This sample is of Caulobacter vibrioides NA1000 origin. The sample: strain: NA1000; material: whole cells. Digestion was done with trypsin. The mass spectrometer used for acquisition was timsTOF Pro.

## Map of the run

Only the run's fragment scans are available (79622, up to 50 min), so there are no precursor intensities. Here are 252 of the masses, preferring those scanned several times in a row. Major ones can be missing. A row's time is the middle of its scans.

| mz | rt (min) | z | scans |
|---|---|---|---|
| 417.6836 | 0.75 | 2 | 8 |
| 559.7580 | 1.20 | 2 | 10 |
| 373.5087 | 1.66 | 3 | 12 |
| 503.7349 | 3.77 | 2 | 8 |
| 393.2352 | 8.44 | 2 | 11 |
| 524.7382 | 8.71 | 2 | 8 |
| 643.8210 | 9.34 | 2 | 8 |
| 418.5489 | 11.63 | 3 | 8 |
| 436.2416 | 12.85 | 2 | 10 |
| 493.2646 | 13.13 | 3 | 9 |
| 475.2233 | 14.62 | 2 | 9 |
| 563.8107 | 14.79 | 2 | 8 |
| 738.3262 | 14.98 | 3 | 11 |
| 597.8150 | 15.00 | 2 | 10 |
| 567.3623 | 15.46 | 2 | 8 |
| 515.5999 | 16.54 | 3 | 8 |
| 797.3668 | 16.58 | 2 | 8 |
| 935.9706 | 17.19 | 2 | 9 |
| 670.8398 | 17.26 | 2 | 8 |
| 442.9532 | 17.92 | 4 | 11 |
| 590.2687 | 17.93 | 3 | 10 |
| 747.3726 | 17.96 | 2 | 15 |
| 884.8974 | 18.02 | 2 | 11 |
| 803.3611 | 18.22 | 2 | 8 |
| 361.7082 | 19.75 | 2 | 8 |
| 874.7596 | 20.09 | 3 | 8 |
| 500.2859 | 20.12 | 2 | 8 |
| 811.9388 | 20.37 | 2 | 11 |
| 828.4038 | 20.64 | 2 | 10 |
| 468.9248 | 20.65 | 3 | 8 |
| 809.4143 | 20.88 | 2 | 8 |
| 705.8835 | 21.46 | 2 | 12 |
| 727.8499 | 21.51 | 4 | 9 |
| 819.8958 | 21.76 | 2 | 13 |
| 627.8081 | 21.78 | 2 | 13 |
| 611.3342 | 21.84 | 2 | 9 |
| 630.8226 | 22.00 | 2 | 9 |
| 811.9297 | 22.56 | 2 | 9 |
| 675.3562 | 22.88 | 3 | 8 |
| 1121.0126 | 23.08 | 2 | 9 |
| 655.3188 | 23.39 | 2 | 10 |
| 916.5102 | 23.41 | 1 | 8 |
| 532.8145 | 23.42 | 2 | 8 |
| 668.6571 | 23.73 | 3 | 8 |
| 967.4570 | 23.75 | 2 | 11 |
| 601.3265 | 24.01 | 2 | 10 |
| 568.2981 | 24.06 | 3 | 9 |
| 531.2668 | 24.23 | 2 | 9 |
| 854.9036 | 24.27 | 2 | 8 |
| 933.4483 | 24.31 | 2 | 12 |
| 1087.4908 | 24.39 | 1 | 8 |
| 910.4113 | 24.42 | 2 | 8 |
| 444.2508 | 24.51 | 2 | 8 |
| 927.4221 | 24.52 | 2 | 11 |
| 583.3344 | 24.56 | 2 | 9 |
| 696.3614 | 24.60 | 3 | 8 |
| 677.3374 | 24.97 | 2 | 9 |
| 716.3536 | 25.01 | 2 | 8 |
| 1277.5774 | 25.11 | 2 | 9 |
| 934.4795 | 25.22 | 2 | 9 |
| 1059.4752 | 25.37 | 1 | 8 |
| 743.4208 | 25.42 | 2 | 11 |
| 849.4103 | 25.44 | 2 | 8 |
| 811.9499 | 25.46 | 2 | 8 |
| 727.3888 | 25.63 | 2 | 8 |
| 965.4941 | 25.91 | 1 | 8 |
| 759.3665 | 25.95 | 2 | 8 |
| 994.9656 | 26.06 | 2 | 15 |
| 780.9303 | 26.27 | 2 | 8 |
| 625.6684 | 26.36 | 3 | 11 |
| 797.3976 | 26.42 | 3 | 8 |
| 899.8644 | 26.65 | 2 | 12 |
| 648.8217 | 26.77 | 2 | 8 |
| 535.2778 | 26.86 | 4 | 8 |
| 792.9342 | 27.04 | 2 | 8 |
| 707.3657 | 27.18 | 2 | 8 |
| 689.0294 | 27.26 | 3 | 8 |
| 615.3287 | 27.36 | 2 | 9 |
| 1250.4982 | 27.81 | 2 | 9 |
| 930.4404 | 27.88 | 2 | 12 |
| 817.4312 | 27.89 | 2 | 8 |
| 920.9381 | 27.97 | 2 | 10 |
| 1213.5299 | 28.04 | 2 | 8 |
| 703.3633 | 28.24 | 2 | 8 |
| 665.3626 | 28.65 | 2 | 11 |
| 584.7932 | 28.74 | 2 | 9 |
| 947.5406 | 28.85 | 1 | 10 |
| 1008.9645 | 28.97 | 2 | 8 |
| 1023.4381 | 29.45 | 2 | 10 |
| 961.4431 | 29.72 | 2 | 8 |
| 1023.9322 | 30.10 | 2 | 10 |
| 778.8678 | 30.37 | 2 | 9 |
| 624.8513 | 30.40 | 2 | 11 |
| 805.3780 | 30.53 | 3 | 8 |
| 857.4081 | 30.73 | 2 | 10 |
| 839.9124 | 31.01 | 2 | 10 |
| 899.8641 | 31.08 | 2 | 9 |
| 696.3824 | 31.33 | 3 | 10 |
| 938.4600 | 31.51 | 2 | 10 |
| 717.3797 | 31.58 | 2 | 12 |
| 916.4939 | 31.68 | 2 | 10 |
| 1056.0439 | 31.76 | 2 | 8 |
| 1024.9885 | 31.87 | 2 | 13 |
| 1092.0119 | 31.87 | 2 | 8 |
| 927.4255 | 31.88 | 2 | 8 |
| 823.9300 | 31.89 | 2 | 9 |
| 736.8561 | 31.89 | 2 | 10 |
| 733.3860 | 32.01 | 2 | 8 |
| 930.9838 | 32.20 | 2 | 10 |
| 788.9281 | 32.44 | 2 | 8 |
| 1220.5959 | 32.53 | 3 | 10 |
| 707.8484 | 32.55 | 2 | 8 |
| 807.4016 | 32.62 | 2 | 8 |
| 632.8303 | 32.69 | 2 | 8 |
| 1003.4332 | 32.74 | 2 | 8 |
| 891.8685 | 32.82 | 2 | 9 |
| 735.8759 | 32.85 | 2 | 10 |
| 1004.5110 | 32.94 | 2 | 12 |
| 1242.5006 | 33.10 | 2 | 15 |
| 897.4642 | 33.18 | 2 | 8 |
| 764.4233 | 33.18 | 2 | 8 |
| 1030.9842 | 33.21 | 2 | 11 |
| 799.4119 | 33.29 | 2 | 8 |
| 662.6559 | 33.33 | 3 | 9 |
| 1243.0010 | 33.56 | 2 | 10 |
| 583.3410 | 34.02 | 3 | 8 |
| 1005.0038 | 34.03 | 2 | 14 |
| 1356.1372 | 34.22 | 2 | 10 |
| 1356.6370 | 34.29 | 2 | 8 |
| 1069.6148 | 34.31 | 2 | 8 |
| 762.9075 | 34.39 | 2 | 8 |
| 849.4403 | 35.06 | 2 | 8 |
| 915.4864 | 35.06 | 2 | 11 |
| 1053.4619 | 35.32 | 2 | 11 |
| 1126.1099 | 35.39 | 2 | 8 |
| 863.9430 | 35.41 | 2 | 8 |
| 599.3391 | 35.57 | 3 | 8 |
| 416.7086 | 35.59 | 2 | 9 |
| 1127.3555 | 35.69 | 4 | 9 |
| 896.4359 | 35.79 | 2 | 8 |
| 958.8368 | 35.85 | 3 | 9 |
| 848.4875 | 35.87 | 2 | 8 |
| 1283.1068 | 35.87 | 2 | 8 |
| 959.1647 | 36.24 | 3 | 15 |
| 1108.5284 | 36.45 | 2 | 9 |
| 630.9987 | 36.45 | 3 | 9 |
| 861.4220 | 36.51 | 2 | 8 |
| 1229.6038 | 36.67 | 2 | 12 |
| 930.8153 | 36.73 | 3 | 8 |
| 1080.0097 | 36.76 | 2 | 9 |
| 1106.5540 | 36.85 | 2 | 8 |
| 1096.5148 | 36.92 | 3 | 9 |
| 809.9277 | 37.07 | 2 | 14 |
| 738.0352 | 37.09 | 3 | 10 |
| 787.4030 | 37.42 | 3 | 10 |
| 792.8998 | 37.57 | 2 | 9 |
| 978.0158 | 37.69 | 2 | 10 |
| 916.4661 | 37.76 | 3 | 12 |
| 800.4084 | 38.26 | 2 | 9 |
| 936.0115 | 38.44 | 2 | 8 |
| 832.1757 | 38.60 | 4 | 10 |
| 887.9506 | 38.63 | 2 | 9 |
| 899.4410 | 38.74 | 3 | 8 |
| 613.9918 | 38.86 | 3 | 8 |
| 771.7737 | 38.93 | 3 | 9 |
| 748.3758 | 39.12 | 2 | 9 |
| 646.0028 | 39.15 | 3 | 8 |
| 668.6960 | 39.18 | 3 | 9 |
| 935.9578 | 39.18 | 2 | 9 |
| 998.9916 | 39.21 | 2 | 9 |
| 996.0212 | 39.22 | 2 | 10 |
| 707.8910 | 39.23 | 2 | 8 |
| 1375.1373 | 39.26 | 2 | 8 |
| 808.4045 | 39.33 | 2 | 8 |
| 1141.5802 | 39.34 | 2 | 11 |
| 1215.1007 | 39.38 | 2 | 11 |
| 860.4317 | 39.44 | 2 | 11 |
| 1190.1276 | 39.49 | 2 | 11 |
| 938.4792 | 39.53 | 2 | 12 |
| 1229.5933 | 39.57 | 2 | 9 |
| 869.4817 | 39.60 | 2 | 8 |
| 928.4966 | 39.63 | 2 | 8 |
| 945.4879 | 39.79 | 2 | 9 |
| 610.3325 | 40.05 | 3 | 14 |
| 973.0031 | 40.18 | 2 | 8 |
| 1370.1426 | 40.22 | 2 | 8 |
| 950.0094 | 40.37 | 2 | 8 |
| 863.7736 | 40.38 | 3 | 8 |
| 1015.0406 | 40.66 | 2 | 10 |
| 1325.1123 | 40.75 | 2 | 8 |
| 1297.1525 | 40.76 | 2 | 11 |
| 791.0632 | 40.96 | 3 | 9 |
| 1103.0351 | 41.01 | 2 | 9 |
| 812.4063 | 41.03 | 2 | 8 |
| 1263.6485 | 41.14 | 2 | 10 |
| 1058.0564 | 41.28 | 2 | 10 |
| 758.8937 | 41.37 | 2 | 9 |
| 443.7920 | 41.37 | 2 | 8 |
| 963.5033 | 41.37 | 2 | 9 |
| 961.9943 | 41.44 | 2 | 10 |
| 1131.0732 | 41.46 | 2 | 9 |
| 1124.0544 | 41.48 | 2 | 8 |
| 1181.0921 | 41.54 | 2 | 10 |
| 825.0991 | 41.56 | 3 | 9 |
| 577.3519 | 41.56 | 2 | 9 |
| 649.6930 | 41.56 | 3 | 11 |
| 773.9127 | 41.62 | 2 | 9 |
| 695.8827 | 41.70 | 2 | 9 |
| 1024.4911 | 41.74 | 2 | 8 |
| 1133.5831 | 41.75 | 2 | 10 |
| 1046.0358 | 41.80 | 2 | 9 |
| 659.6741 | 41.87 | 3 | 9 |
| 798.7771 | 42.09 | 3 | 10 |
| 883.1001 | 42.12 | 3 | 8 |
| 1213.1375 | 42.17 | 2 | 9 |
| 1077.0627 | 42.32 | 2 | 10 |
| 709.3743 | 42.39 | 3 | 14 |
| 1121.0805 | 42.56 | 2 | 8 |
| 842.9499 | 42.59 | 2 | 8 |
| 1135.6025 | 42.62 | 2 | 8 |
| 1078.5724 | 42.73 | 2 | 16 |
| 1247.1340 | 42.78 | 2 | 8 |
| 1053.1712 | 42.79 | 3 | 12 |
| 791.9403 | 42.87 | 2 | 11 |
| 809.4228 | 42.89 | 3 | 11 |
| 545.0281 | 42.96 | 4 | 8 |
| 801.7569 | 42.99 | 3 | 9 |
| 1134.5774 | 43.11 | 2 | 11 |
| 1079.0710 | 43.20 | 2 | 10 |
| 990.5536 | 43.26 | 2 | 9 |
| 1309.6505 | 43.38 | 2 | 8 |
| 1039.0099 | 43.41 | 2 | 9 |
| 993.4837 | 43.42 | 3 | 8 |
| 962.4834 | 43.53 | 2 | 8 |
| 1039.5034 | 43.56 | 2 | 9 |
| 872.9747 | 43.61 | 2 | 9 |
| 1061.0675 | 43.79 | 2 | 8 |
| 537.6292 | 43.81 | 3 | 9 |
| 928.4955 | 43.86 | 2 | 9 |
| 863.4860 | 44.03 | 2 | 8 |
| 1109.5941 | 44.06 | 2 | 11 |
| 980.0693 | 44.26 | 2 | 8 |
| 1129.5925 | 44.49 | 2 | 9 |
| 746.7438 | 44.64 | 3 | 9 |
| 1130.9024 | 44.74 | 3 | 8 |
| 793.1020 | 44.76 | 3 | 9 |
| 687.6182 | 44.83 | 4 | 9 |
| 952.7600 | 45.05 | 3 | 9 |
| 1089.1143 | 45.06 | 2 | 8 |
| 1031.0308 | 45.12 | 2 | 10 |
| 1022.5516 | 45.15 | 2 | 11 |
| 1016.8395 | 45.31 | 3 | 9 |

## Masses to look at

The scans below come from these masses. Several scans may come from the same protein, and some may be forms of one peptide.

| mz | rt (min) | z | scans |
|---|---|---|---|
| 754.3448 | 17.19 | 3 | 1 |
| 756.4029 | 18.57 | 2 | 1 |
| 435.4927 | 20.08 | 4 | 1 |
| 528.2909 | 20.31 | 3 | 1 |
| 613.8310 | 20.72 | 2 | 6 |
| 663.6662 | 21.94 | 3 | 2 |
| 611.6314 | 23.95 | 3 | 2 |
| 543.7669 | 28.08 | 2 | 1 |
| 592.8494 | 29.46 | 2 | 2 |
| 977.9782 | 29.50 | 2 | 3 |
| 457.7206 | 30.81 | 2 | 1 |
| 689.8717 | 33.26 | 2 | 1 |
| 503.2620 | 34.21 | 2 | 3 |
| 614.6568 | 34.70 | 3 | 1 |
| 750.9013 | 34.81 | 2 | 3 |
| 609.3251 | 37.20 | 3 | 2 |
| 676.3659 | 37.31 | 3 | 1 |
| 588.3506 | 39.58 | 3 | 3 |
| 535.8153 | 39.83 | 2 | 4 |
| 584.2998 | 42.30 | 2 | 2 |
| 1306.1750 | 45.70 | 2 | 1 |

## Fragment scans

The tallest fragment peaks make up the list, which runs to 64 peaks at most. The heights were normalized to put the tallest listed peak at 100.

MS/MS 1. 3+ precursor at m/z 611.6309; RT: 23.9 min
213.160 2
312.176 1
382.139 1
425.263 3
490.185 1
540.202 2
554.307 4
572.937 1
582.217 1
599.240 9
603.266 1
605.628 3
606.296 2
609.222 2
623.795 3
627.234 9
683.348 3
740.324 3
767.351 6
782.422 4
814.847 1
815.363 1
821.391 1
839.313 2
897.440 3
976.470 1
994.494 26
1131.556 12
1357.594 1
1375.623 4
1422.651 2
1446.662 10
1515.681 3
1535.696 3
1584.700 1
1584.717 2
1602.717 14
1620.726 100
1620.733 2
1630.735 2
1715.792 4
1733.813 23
Peak identities: 312.176 is y2 +HR, 425.263 is y3 +L, 554.307 is y4 +E, 683.348 is y5 +E, 782.422 is y6 +V, 897.440 is y7 +D, 994.494 is y8 +P, 1131.556 is y9 +H, 623.795 is y10^2+ +D, 1375.623 is y11 +E, 1446.662 is y12 +A, 767.351 is y13^2+ +S, 1620.726 is y14 +S, 1733.813 is y15 +L, 213.160 is b2 +VL, 1515.681 is y13-H2O, 1602.717 is y14-H2O, 1715.792 is y15-H2O, 605.628 is p-H2O^3+, 382.139 is EDH internal
Suggested sequence: VLSSAEDHPDVEELHR
Estimated probability: 99%

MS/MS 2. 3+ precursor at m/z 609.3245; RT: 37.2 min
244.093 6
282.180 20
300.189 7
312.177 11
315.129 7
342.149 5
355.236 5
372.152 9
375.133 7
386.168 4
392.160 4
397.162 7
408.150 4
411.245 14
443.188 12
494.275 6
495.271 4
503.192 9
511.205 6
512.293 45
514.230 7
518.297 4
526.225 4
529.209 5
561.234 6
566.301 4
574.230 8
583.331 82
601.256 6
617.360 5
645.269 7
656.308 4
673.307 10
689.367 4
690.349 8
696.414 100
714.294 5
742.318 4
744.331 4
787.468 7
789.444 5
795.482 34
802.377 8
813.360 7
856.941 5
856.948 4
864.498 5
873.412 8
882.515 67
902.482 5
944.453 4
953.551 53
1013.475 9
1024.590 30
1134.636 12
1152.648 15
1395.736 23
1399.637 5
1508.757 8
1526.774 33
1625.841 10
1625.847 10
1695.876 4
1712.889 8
Peak identities: 312.177 is y2 +HR, 411.245 is y3 +V, 512.293 is y4 +T, 583.331 is y5 +A, 696.414 is y6 +L, 795.482 is y7 +V, 882.515 is y8 +S, 953.551 is y9 +A, 1024.590 is y10 +A, 1152.648 is y11 +Q, 1395.736 is y14 +GGE, 1526.774 is y15 +M, 1625.841 is y16 +V, 856.941 is y17^2+ +S, 300.189 is b3 +ISV, 802.377 is b8, 873.412 is b9 +A, 944.453 is b10 +A, 495.271 is y4-NH3, 566.301 is y5-NH3, 864.498 is y8-H2O, 1134.636 is y11-H2O, 689.367 is y14-H2O^2+, 1508.757 is y15-H2O, 282.180 is b3-H2O, 656.308 is b7-H2O, 1013.475 is b11-H2O, 244.093 is GGE internal, 315.129 is GEQ internal, 372.152 is GGEQ internal, 375.133 is MGGE internal, 386.168 is GEQA internal
Suggested sequence: ISVMGGEQAASVLATVHR
Estimated probability: 99%

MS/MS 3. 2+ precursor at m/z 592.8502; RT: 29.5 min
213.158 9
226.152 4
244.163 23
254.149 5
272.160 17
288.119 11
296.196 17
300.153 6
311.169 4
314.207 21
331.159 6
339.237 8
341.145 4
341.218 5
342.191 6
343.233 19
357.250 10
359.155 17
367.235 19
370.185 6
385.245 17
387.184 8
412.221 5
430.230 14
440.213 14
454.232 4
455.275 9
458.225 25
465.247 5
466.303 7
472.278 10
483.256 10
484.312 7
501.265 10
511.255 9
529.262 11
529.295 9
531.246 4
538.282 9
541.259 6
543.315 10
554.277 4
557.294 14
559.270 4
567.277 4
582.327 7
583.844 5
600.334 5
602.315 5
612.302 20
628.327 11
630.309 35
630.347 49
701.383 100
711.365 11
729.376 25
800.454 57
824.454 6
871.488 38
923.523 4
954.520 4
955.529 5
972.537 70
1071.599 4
Peak identities: 244.163 is y2 +PK, 343.233 is y3 +V, 472.278 is y4 +E, 543.315 is y5 +A, 630.347 is y6 +S, 701.383 is y7 +A, 800.454 is y8 +V, 871.488 is y9 +A, 972.537 is y10 +T, 1071.599 is y11 +V, 213.158 is b2 +LV, 314.207 is b3 +T, 385.245 is b4 +A, 484.312 is b5 +V, 342.191 is y7-H2O^2+, 954.520 is y10-H2O, 296.196 is b3-H2O, 367.235 is b4-H2O, 466.303 is b5-H2O, 824.454 is b9-H2O, 923.523 is b10-H2O, 357.250 is a4, 583.844 is p-H2O^2+, 254.149 is VTA-H2O internal, 272.160 is VTA internal, 288.119 is SAE internal, 300.153 is AEV internal, 359.155 is ASAE internal, 387.184 is SAEV internal
Suggested sequence: LVTAVASAEVPK
Estimated probability: 99%

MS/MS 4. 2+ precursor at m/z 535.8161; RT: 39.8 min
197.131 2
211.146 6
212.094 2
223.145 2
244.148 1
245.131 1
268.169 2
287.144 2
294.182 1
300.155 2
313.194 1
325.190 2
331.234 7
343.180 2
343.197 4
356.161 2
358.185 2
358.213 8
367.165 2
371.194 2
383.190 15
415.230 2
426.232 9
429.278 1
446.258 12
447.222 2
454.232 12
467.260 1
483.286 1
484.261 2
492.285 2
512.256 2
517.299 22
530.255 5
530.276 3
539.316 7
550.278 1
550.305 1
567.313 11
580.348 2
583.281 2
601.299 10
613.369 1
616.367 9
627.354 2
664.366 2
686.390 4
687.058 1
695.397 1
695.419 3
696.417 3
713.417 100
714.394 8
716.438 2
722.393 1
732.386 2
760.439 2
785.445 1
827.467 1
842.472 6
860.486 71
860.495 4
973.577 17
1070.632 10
Peak identities: 331.234 is y3 +ALK, 446.258 is y4 +D, 517.299 is y5 +A, 616.367 is y6 +V, 713.417 is y7 +P, 860.486 is y8 +F, 973.577 is y9 +I, 211.146 is b2 +PI, 358.213 is b3 +F, 695.419 is y7-H2O, 842.472 is y8-H2O, 722.393 is b7-H2O, 1070.632 is p, 300.155 is DAL internal, 371.194 is ADAL internal, 383.190 is PVAD internal, 454.232 is PVADA internal, 567.313 is PVADAL internal
Suggested sequence: PIFPVADALK
Estimated probability: 99%

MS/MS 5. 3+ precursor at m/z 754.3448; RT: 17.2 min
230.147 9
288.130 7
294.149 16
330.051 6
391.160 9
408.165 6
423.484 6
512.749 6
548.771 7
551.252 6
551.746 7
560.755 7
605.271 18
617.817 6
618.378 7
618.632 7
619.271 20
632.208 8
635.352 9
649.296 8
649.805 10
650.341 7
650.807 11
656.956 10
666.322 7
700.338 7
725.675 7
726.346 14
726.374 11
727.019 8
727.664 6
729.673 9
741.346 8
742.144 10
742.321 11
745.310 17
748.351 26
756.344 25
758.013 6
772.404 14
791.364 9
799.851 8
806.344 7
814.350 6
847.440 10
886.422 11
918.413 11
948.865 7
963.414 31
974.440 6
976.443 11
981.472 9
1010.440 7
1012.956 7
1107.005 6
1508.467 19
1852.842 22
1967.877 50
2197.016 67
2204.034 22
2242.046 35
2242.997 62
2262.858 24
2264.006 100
Peak identities: 294.149 is y2 +M[Oxidation]K, 635.352 is y5 +LID, 772.404 is y6 +H, 512.749 is y8^2+ +HD, 649.805 is y10^2+ +HH, 963.414 is b8, 619.271 is b10^2+ +HH, 745.310 is b12^2+ +HD, 1852.842 is b15 +HLI, 1967.877 is b16 +D, 391.160 is y3-H2O, 918.413 is b15-NH3^2+, 748.351 is p-H2O^3+
Suggested sequence: SRYEQSPDHHHDHLIDM[Oxidation]K
Estimated probability: 90%

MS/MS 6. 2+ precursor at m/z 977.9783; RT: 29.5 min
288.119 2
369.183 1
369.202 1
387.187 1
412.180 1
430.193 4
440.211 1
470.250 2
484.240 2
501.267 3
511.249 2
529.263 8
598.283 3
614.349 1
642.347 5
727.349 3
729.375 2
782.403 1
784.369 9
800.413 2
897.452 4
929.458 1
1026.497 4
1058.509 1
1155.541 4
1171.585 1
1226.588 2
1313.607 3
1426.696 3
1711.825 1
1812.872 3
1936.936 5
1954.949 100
Peak identities: 369.202 is y3 +HGR, 470.250 is y4 +T, 727.349 is y7 +GAE, 784.369 is y8 +G, 897.452 is y9 +L, 1026.497 is y10 +E, 1155.541 is y11 +E, 1226.588 is y12 +A, 1313.607 is y13 +S, 1426.696 is y14 +I, 1711.825 is y17 +GEV, 1812.872 is y18 +T, 430.193 is b5, 529.263 is b6 +V, 642.347 is b7 +I, 729.375 is b8 +S, 800.413 is b9 +A, 929.458 is b10 +E, 1058.509 is b11 +E, 1171.585 is b12 +L, 412.180 is b5-H2O, 511.249 is b6-H2O, 782.403 is b9-H2O, 501.267 is a6, 614.349 is a7, 1954.949 is p, 288.119 is TGE internal, 387.187 is TGEV internal
Suggested sequence: AATGEVISAEELGGAETHGR
Estimated probability: 99%

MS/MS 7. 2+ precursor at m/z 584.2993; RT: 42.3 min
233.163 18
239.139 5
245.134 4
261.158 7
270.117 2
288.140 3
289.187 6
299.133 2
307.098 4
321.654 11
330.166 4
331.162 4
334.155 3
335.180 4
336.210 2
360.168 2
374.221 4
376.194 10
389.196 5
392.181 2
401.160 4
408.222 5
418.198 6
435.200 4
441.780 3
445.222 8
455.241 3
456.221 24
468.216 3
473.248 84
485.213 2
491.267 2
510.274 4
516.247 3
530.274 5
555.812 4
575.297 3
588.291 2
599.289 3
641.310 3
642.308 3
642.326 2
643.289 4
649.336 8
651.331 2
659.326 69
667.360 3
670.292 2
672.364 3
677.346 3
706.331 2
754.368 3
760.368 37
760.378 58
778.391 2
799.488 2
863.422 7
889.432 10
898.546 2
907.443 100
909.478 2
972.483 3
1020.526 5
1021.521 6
Peak identities: 376.194 is y3 +NSR, 473.248 is y4 +P, 659.326 is y5 +W, 330.166 is y5^2+, 760.378 is y6 +T, 907.443 is y7 +F, 1020.526 is y8 +L, 261.158 is b2 +FL, 408.222 is b3 +F, 455.241 is y4-H2O, 456.221 is y4-NH3, 641.310 is y5-H2O, 642.308 is y5-NH3, 321.654 is y5-NH3^2+, 445.222 is y7-H2O^2+, 491.267 is b4-H2O, 677.346 is b5-H2O, 889.432 is b7-NH3, 233.163 is a2, 575.297 is p-H2O^2+, 299.133 is PNS internal, 435.200 is FTW internal, 485.213 is WPNS internal, 1021.521 is y8 isotope
Suggested sequence: FLFTWPNSR
Estimated probability: 99%

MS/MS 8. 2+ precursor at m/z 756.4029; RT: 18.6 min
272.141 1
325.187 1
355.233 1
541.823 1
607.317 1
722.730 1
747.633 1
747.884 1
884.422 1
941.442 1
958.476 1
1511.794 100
Peak identities: 958.476 is y9, 607.317 is y12^2+ +AAL, 884.422 is y8-NH3, 941.442 is y9-NH3, 747.884 is p-NH3^2+, 1511.794 is p
Suggested sequence: VAQAALGGPESARER
Estimated probability: 60%

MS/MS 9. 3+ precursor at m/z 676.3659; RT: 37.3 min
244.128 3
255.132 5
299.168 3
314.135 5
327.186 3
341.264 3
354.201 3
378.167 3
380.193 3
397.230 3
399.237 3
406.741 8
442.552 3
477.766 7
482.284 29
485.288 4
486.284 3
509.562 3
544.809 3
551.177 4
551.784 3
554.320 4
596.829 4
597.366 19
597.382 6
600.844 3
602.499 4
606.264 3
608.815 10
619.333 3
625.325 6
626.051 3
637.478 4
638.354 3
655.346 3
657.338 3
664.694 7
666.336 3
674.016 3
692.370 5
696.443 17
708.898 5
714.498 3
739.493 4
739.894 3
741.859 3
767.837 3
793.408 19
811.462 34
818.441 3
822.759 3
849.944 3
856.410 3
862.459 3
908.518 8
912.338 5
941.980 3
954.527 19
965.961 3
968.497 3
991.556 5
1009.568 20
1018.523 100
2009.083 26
Peak identities: 692.370 is y6, 793.408 is y7 +T, 1018.523 is y9 +PQ, 608.815 is y11^2+ +PT, 666.336 is y12^2+ +D, 597.366 is b5, 696.443 is b6 +V, 811.462 is b7 +D, 908.518 is b8 +P, 1009.568 is b9 +T, 954.527 is y9-CH4SO, 551.784 is y10-NH3^2+, 397.230 is b7-H2O^2+, 991.556 is b9-H2O, 544.809 is b10-H2O^2+, 708.898 is b13-H2O^2+, 341.264 is a3, 314.135 is DPT internal
Suggested sequence: RVLDIVDPTPQTVDALM[Oxidation]K
Estimated probability: 90%

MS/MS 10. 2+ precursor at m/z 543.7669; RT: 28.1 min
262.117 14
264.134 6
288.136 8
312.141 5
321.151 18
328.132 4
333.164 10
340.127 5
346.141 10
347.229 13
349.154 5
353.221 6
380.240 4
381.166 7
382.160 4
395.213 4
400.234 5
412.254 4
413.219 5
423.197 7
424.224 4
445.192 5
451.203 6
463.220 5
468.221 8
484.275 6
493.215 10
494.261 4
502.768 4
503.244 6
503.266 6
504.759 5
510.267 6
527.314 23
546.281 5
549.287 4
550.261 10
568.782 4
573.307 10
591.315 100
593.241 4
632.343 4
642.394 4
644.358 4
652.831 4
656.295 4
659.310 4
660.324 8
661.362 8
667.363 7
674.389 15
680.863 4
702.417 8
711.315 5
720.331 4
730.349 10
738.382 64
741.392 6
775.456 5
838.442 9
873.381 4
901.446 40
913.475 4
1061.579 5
Peak identities: 347.229 is y3 +TVK, 494.261 is y4 +M[Oxidation], 591.315 is y5 +P, 738.382 is y6 +F, 901.446 is y7 +Y, 349.154 is b4, 527.314 is y5-CH4SO, 573.307 is y5-H2O, 674.389 is y6-CH4SO, 328.132 is PM[Oxidation]T-H2O internal, 346.141 is PM[Oxidation]T internal
Suggested sequence: GGAYFPM[Oxidation]TVK
Estimated probability: 99%

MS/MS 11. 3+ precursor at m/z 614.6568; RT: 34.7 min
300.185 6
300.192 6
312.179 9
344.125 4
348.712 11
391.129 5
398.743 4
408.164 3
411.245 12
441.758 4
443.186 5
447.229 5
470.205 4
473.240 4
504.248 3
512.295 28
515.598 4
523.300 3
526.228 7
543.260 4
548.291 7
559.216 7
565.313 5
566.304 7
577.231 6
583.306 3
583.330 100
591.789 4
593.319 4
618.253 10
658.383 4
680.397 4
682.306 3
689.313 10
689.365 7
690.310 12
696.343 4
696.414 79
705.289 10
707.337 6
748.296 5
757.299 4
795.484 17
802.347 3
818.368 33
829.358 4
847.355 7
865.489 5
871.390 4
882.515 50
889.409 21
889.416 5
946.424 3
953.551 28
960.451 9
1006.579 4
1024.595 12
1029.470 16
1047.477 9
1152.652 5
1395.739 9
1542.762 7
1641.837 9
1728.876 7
Relative to scan 2, the neutral mass is about 16.00 Da heavier. Recurring here: scan 2's y5, y6, y7, y8, y9, y10, y11 and y14. Moved by the same mass: scan 2's b8 to 818.368, b9 to 889.409, b10 to 960.451, y15 to 1542.762, y16 to 1641.837.
Peak identities: 312.179 is y2 +HR, 411.245 is y3 +V, 512.295 is y4 +T, 583.330 is y5 +A, 696.414 is y6 +L, 348.712 is y6^2+, 795.484 is y7 +V, 882.515 is y8 +S, 441.758 is y8^2+, 953.551 is y9 +A, 1024.595 is y10 +A, 1152.652 is y11 +Q, 1395.739 is y14 +GGE, 1542.762 is y15 +M[Oxidation], 1641.837 is y16 +V, 1728.876 is y17 +S, 300.192 is b3 +ISV, 447.229 is b4 +M[Oxidation], 504.248 is b5 +G, 690.310 is b7 +GE, 818.368 is b8 +Q, 889.409 is b9 +A, 960.451 is b10 +A, 1047.477 is b11 +S, 565.313 is y5-H2O, 566.304 is y5-NH3, 865.489 is y8-NH3, 1006.579 is y10-H2O, 689.365 is y14-H2O^2+, 543.260 is b6-H2O, 871.390 is b9-H2O, 1029.470 is b11-H2O, 391.129 is M[Oxidation]GGE internal
Suggested sequence: ISVM[Oxidation]GGEQAASVLATVHR
Estimated probability: 99%

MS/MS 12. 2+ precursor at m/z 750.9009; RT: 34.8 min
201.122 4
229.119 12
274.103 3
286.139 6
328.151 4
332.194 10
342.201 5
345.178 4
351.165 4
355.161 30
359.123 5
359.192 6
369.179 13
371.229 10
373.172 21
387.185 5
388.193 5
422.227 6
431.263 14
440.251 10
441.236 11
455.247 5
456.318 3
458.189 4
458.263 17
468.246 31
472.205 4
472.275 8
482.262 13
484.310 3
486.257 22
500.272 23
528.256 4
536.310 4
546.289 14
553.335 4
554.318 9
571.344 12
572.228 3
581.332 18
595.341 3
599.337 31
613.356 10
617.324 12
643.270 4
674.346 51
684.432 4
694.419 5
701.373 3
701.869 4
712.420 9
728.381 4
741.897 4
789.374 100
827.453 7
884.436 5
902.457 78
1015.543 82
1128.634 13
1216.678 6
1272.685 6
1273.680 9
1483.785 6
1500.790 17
Peak identities: 332.194 is y3 +NAK, 431.263 is y4 +V, 546.289 is y5 +D, 617.324 is y6 +A, 674.346 is y7 +G, 789.374 is y8 +D, 902.457 is y9 +I, 1015.543 is y10 +L, 1128.634 is y11 +I, 1272.685 is y13 +GS, 701.373 is y14^2+ +E, 229.119 is b2 +VE, 286.139 is b3 +G, 373.172 is b4 +S, 486.257 is b5 +I, 599.337 is b6 +L, 712.420 is b7 +I, 827.453 is b8 +D, 884.436 is y9-H2O, 355.161 is b4-H2O, 468.246 is b5-H2O, 581.332 is b6-H2O, 694.419 is b7-H2O, 201.122 is a2, 345.178 is a4, 458.263 is a5, 571.344 is a6, 684.432 is a7, 741.897 is p-H2O^2+, 1500.790 is p, 274.103 is EGS internal, 342.201 is LID internal, 359.123 is DGAD internal, 371.229 is GSIL internal, 387.185 is EGSI internal, 701.869 is y14^2+ isotope, 1273.680 is y13 isotope
Suggested sequence: VEGSILIDGADVNAK
Estimated probability: 99%

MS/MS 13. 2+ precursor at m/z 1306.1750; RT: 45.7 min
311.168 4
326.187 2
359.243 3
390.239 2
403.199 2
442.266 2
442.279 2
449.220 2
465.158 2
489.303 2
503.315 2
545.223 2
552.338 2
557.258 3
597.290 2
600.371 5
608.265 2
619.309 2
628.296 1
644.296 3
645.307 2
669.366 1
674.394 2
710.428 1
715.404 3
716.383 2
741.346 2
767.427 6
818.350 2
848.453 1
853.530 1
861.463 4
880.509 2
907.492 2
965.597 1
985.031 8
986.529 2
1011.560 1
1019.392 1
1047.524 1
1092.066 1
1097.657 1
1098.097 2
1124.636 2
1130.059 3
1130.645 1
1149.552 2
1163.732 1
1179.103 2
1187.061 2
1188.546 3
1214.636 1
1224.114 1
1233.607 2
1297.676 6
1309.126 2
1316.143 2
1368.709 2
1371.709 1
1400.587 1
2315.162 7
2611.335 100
Peak identities: 390.239 is y4, 503.315 is y5 +I, 600.371 is y6 +P, 715.404 is y7 +D, 442.266 is b5, 767.427 is b8 +PEV, 880.509 is b9 +I, 1124.636 is b11 +LM, 1368.709 is b13 +DE, 1297.676 is p-NH3^2+, 2611.335 is p
Suggested sequence: AIAVSPEVILMDEPC[Carbamidomethyl]SALDPIATAK
Estimated probability: 90%

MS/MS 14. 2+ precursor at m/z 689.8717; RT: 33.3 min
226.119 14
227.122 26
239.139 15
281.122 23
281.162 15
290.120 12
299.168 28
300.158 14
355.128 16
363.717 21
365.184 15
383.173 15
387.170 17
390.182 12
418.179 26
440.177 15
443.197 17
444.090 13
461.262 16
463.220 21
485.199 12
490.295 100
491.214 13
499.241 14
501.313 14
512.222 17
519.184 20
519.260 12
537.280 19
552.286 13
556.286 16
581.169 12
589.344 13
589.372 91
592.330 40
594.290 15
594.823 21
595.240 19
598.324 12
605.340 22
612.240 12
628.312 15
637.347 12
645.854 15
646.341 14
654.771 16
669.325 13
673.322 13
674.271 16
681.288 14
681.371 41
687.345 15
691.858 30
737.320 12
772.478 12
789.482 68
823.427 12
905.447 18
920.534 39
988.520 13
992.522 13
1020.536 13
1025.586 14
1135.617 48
Peak identities: 490.295 is y4, 589.372 is y5 +V, 789.482 is y7 +TV, 920.534 is y8 +M, 1135.617 is y10 +TN, 594.823 is y11-H2O^2+, 226.119 is b3-H2O, 674.271 is b7-NH3, 681.371 is p-NH3^2+, 418.179 is ATNM internal
Suggested sequence: ATATNMTVVTTLR
Estimated probability: 90%

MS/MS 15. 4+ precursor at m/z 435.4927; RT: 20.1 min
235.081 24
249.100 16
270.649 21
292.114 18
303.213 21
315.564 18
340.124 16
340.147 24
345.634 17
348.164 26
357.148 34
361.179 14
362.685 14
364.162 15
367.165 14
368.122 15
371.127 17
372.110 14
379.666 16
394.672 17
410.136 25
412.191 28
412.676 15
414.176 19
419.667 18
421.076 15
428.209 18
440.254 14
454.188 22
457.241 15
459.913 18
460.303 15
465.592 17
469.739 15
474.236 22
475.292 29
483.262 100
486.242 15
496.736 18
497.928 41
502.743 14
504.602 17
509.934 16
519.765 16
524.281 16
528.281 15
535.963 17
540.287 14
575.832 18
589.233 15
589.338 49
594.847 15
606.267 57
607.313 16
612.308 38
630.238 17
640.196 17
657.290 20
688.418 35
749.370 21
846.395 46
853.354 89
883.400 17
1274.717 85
Peak identities: 303.213 is y2 +KR, 475.292 is y4 +TA, 589.338 is y5 +N, 688.418 is y6 +V, 1274.717 is y11, 469.739 is b8^2+
Suggested sequence: VLDHSTREIVNTAKR
Estimated probability: 90%

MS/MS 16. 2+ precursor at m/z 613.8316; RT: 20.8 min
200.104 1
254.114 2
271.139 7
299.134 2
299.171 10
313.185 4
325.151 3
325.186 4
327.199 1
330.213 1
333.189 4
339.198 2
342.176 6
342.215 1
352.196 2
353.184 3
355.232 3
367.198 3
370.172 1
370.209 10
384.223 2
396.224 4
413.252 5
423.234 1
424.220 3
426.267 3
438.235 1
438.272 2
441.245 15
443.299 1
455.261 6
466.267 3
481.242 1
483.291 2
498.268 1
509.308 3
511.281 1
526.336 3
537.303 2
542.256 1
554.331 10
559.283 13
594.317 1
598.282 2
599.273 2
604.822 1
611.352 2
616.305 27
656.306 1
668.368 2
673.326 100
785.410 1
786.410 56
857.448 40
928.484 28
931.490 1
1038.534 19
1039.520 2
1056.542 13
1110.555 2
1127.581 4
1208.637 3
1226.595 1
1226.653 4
Peak identities: 333.189 is y3 +SAR, 559.283 is y5 +PE, 616.305 is y6 +G, 673.326 is y7 +G, 786.410 is y8 +L, 857.448 is y9 +A, 928.484 is y10 +A, 1056.542 is y11 +Q, 1127.581 is y12 +A, 299.171 is b3 +VAQ, 370.209 is b4 +A, 441.245 is b5 +A, 554.331 is b6 +L, 611.352 is b7 +G, 668.368 is b8 +G, 542.256 is y5-NH3, 599.273 is y6-NH3, 656.306 is y7-NH3, 1038.534 is y11-H2O, 1039.520 is y11-NH3, 1110.555 is y12-NH3, 352.196 is b4-H2O, 353.184 is b4-NH3, 423.234 is b5-H2O, 424.220 is b5-NH3, 537.303 is b6-NH3, 342.215 is a4, 413.252 is a5, 526.336 is a6, 604.822 is p-H2O^2+, 1226.653 is p, 200.104 is AQ internal, 271.139 is AQA internal, 313.185 is AALG internal, 325.186 is LGGP internal, 342.176 is AQAA internal, 384.223 is QAAL internal
Suggested sequence: VAQAALGGPESAR
Estimated probability: 99%

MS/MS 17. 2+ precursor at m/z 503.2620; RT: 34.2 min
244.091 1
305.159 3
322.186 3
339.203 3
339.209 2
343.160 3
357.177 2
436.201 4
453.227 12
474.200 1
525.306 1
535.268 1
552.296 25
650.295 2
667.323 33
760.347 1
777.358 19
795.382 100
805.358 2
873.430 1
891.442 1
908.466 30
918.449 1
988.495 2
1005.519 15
Peak identities: nothing assigned
Suggested sequence: no confident match

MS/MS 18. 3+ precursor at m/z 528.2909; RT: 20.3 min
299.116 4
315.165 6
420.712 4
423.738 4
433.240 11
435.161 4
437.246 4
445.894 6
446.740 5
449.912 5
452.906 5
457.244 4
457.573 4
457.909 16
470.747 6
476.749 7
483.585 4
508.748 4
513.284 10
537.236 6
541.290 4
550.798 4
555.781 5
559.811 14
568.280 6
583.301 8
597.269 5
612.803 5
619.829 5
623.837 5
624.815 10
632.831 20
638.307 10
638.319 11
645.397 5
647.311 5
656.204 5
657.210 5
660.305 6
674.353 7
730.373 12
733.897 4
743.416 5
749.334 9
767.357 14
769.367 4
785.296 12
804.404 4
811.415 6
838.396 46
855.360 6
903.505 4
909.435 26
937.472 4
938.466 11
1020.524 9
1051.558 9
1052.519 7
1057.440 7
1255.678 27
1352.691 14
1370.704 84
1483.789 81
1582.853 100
Peak identities: 433.240 is y4, 645.397 is y6 +IV, 559.811 is y10^2+, 1255.678 is y11 +H, 1370.704 is y12 +D, 457.573 is y12^3+, 1483.789 is y13 +L, 938.466 is b8, 1051.558 is b9 +I, 632.831 is b11^2+ +VN, 550.798 is y10-H2O^2+, 619.829 is y11-NH3^2+, 1352.691 is y12-H2O, 733.897 is y13-NH3^2+, 623.837 is b11-H2O^2+, 674.353 is b12-H2O^2+, 1582.853 is p, 315.165 is VNT internal
Suggested sequence: VLDHSTREIVNTAK
Estimated probability: 99%
Another precursor seems to contribute: FAAEYEQAK [z=2] - 638.319 is y5, 767.357 is y6, 838.396 is y7, 909.435 is y8

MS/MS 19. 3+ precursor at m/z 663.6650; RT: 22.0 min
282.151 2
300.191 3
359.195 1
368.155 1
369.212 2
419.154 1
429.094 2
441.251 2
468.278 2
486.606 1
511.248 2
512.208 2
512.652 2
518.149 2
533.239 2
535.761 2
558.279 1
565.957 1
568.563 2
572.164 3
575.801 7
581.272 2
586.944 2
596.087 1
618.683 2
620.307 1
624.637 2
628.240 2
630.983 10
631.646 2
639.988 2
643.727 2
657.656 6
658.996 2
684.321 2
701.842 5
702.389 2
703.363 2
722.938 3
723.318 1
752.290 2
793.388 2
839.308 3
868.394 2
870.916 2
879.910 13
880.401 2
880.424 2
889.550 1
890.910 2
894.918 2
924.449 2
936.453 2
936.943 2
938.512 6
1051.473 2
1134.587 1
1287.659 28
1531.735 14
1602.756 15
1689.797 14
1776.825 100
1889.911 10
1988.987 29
Against scan 1, the neutral mass is about 156.10 Da heavier. Moved by the same mass, divided by the ion's charge: scan 1's y2 to 468.278 (y3 here), y6 to 938.512 (y7 here), y9 to 1287.659 (y10 here), y10^2+ to 701.842 (y11^2+ here), y11 to 1531.735 (y12 here).
Peak identities: 468.278 is y3 +HRR, 938.512 is y7, 575.801 is y9^2+ +PD, 1287.659 is y10 +H, 701.842 is y11^2+ +D, 1531.735 is y12 +E, 1602.756 is y13 +A, 1689.797 is y14 +S, 1776.825 is y15 +S, 1889.911 is y16 +L, 300.191 is b3 +VLS, 936.453 is b9, 1051.473 is b10 +D, 879.910 is y15-H2O^2+, 880.401 is y15-NH3^2+, 936.943 is y16-NH3^2+, 369.212 is b4-H2O, 684.321 is b7-H2O, 657.656 is p-H2O^3+, 1988.987 is p, 359.195 is LSSA internal
Suggested sequence: VLSSAEDHPDVEELHRR
Estimated probability: 99%

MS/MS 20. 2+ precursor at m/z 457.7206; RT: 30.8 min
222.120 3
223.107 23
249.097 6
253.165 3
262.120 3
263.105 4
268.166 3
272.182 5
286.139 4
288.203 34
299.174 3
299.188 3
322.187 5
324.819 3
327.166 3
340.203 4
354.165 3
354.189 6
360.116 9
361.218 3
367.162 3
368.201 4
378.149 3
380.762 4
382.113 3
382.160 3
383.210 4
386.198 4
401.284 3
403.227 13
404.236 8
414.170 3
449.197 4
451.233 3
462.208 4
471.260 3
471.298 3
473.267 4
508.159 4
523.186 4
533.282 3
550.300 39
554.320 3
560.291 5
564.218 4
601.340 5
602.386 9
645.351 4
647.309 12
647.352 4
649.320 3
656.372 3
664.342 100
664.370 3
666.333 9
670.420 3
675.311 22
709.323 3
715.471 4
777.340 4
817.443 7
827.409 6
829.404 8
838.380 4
Peak identities: 288.203 is y2 +LR, 403.227 is y3 +D, 550.300 is y4 +F, 664.342 is y5 +N, 827.409 is y6 +Y, 386.198 is y3-NH3, 647.309 is y5-NH3, 223.107 is a2, 262.120 is NF internal, 263.105 is FD internal
Suggested sequence: SYNFDLR
Estimated probability: 99%

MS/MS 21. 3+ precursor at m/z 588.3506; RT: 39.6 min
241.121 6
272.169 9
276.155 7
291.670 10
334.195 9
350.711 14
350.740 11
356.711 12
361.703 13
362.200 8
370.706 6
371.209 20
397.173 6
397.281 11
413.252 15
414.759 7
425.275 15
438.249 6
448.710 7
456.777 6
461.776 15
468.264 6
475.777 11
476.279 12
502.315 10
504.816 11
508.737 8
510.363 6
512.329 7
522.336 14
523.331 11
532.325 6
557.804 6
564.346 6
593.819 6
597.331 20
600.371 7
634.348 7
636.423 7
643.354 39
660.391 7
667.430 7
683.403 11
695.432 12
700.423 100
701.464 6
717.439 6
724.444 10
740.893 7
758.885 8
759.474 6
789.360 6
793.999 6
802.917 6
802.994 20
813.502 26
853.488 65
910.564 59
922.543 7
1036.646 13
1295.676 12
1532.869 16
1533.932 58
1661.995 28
Peak identities: 276.155 is y2 +EK, 502.315 is y4 +LI, 700.423 is y6 +PT, 350.711 is y6^2+, 813.502 is y7 +L, 910.564 is y8 +P, 512.329 is y9^2+ +I, 1533.932 is y14, 802.994 is y15^2+ +A, 1661.995 is y16 +G, 643.354 is b7, 370.706 is b8^2+ +P, 853.488 is b9 +I, 475.777 is b10^2+ +P, 532.325 is b11^2+ +L, 683.403 is y6-NH3, 793.999 is y15-H2O^2+, 361.703 is b8-H2O^2+, 362.200 is b8-NH3^2+, 425.275 is LPTL internal, 476.279 is b10^2+ isotope
Suggested sequence: TGATVRGPIPLPTLIEK
Estimated probability: 99%

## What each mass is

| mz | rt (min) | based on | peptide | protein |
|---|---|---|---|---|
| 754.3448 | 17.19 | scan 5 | SRYEQSPDHHHDHLIDM[Oxidation]K | fur |
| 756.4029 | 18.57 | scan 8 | VAQAALGGPESARER (uncertain) | Methylcrotonyl-CoA carboxylase carboxyl transferase subunit (A0A0H3CBL1), if the peptide is right |
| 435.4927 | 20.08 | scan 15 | VLDHSTREIVNTAKR | rpsJ |
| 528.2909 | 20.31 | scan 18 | VLDHSTREIVNTAK | rpsJ |
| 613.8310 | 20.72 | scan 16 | VAQAALGGPESAR | Methylcrotonyl-CoA carboxylase carboxyl transferase subunit (A0A0H3CBL1) |
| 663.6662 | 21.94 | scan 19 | VLSSAEDHPDVEELHRR | fur |
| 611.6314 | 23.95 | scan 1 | VLSSAEDHPDVEELHR | fur |
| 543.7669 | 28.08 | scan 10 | GGAYFPM[Oxidation]TVK | Methylcrotonyl-CoA carboxylase carboxyl transferase subunit (A0A0H3CBL1) |
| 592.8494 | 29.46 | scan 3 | LVTAVASAEVPK | Methylcrotonyl-CoA carboxylase carboxyl transferase subunit (A0A0H3CBL1) |
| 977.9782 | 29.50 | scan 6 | AATGEVISAEELGGAETHGR | Methylcrotonyl-CoA carboxylase carboxyl transferase subunit (A0A0H3CBL1) |
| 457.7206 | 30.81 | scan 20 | SYNFDLR | Type IV secretory pathway, VirB9 channel protein (A0A0H3CCA3) |
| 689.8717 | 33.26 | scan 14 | ATATNMTVVTTLR | Type IV secretory pathway, VirB9 channel protein (A0A0H3CCA3) |
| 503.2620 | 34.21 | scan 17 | unassigned | - |
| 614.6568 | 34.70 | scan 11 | ISVM[Oxidation]GGEQAASVLATVHR | Methylcrotonyl-CoA carboxylase carboxyl transferase subunit (A0A0H3CBL1) |
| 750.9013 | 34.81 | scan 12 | VEGSILIDGADVNAK | pstB |
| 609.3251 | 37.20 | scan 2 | ISVMGGEQAASVLATVHR | Methylcrotonyl-CoA carboxylase carboxyl transferase subunit (A0A0H3CBL1) |
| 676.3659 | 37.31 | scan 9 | RVLDIVDPTPQTVDALM[Oxidation]K | rpsJ |
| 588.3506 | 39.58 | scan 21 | TGATVRGPIPLPTLIEK | rpsJ |
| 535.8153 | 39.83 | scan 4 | PIFPVADALK | mrrA |
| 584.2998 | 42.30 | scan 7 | FLFTWPNSR | Methylcrotonyl-CoA carboxylase carboxyl transferase subunit (A0A0H3CBL1) |
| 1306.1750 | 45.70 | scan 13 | AIAVSPEVILMDEPC[Carbamidomethyl]SALDPIATAK | pstB |

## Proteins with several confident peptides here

- Scans 1, 5 and 19: 3 peptides of Ferric uptake regulation protein (fur, A0A0H3C2M1). These scans cover residues 25-41 and 77-94 of its 135 residues.
- Scans 2, 3, 6, 7, 10, 11 and 16: 6 peptides of Methylcrotonyl-CoA carboxylase carboxyl transferase subunit (CCNA_02252, A0A0H3CBL1). These scans cover residues 33-45, 114-123, 221-240, 397-408 and 433-459 of its 530 residues. Scan 8 may belong here too.
- Scans 9, 15, 18 and 21: 4 peptides of Small ribosomal subunit protein uS10 (rpsJ, B8H4D3). These scans cover residues 17-48 and 72-89 of its 102 residues.
- Scans 12 and 13: 2 peptides of Phosphate import ATP-binding protein PstB (pstB, B8GYG4). These scans cover residues 84-98 and 184-208 of its 274 residues.
- Scans 14 and 20: 2 peptides of Type IV secretory pathway, VirB9 channel protein (CCNA_02503, A0A0H3CCA3). These scans cover residues 92-111 of its 252 residues.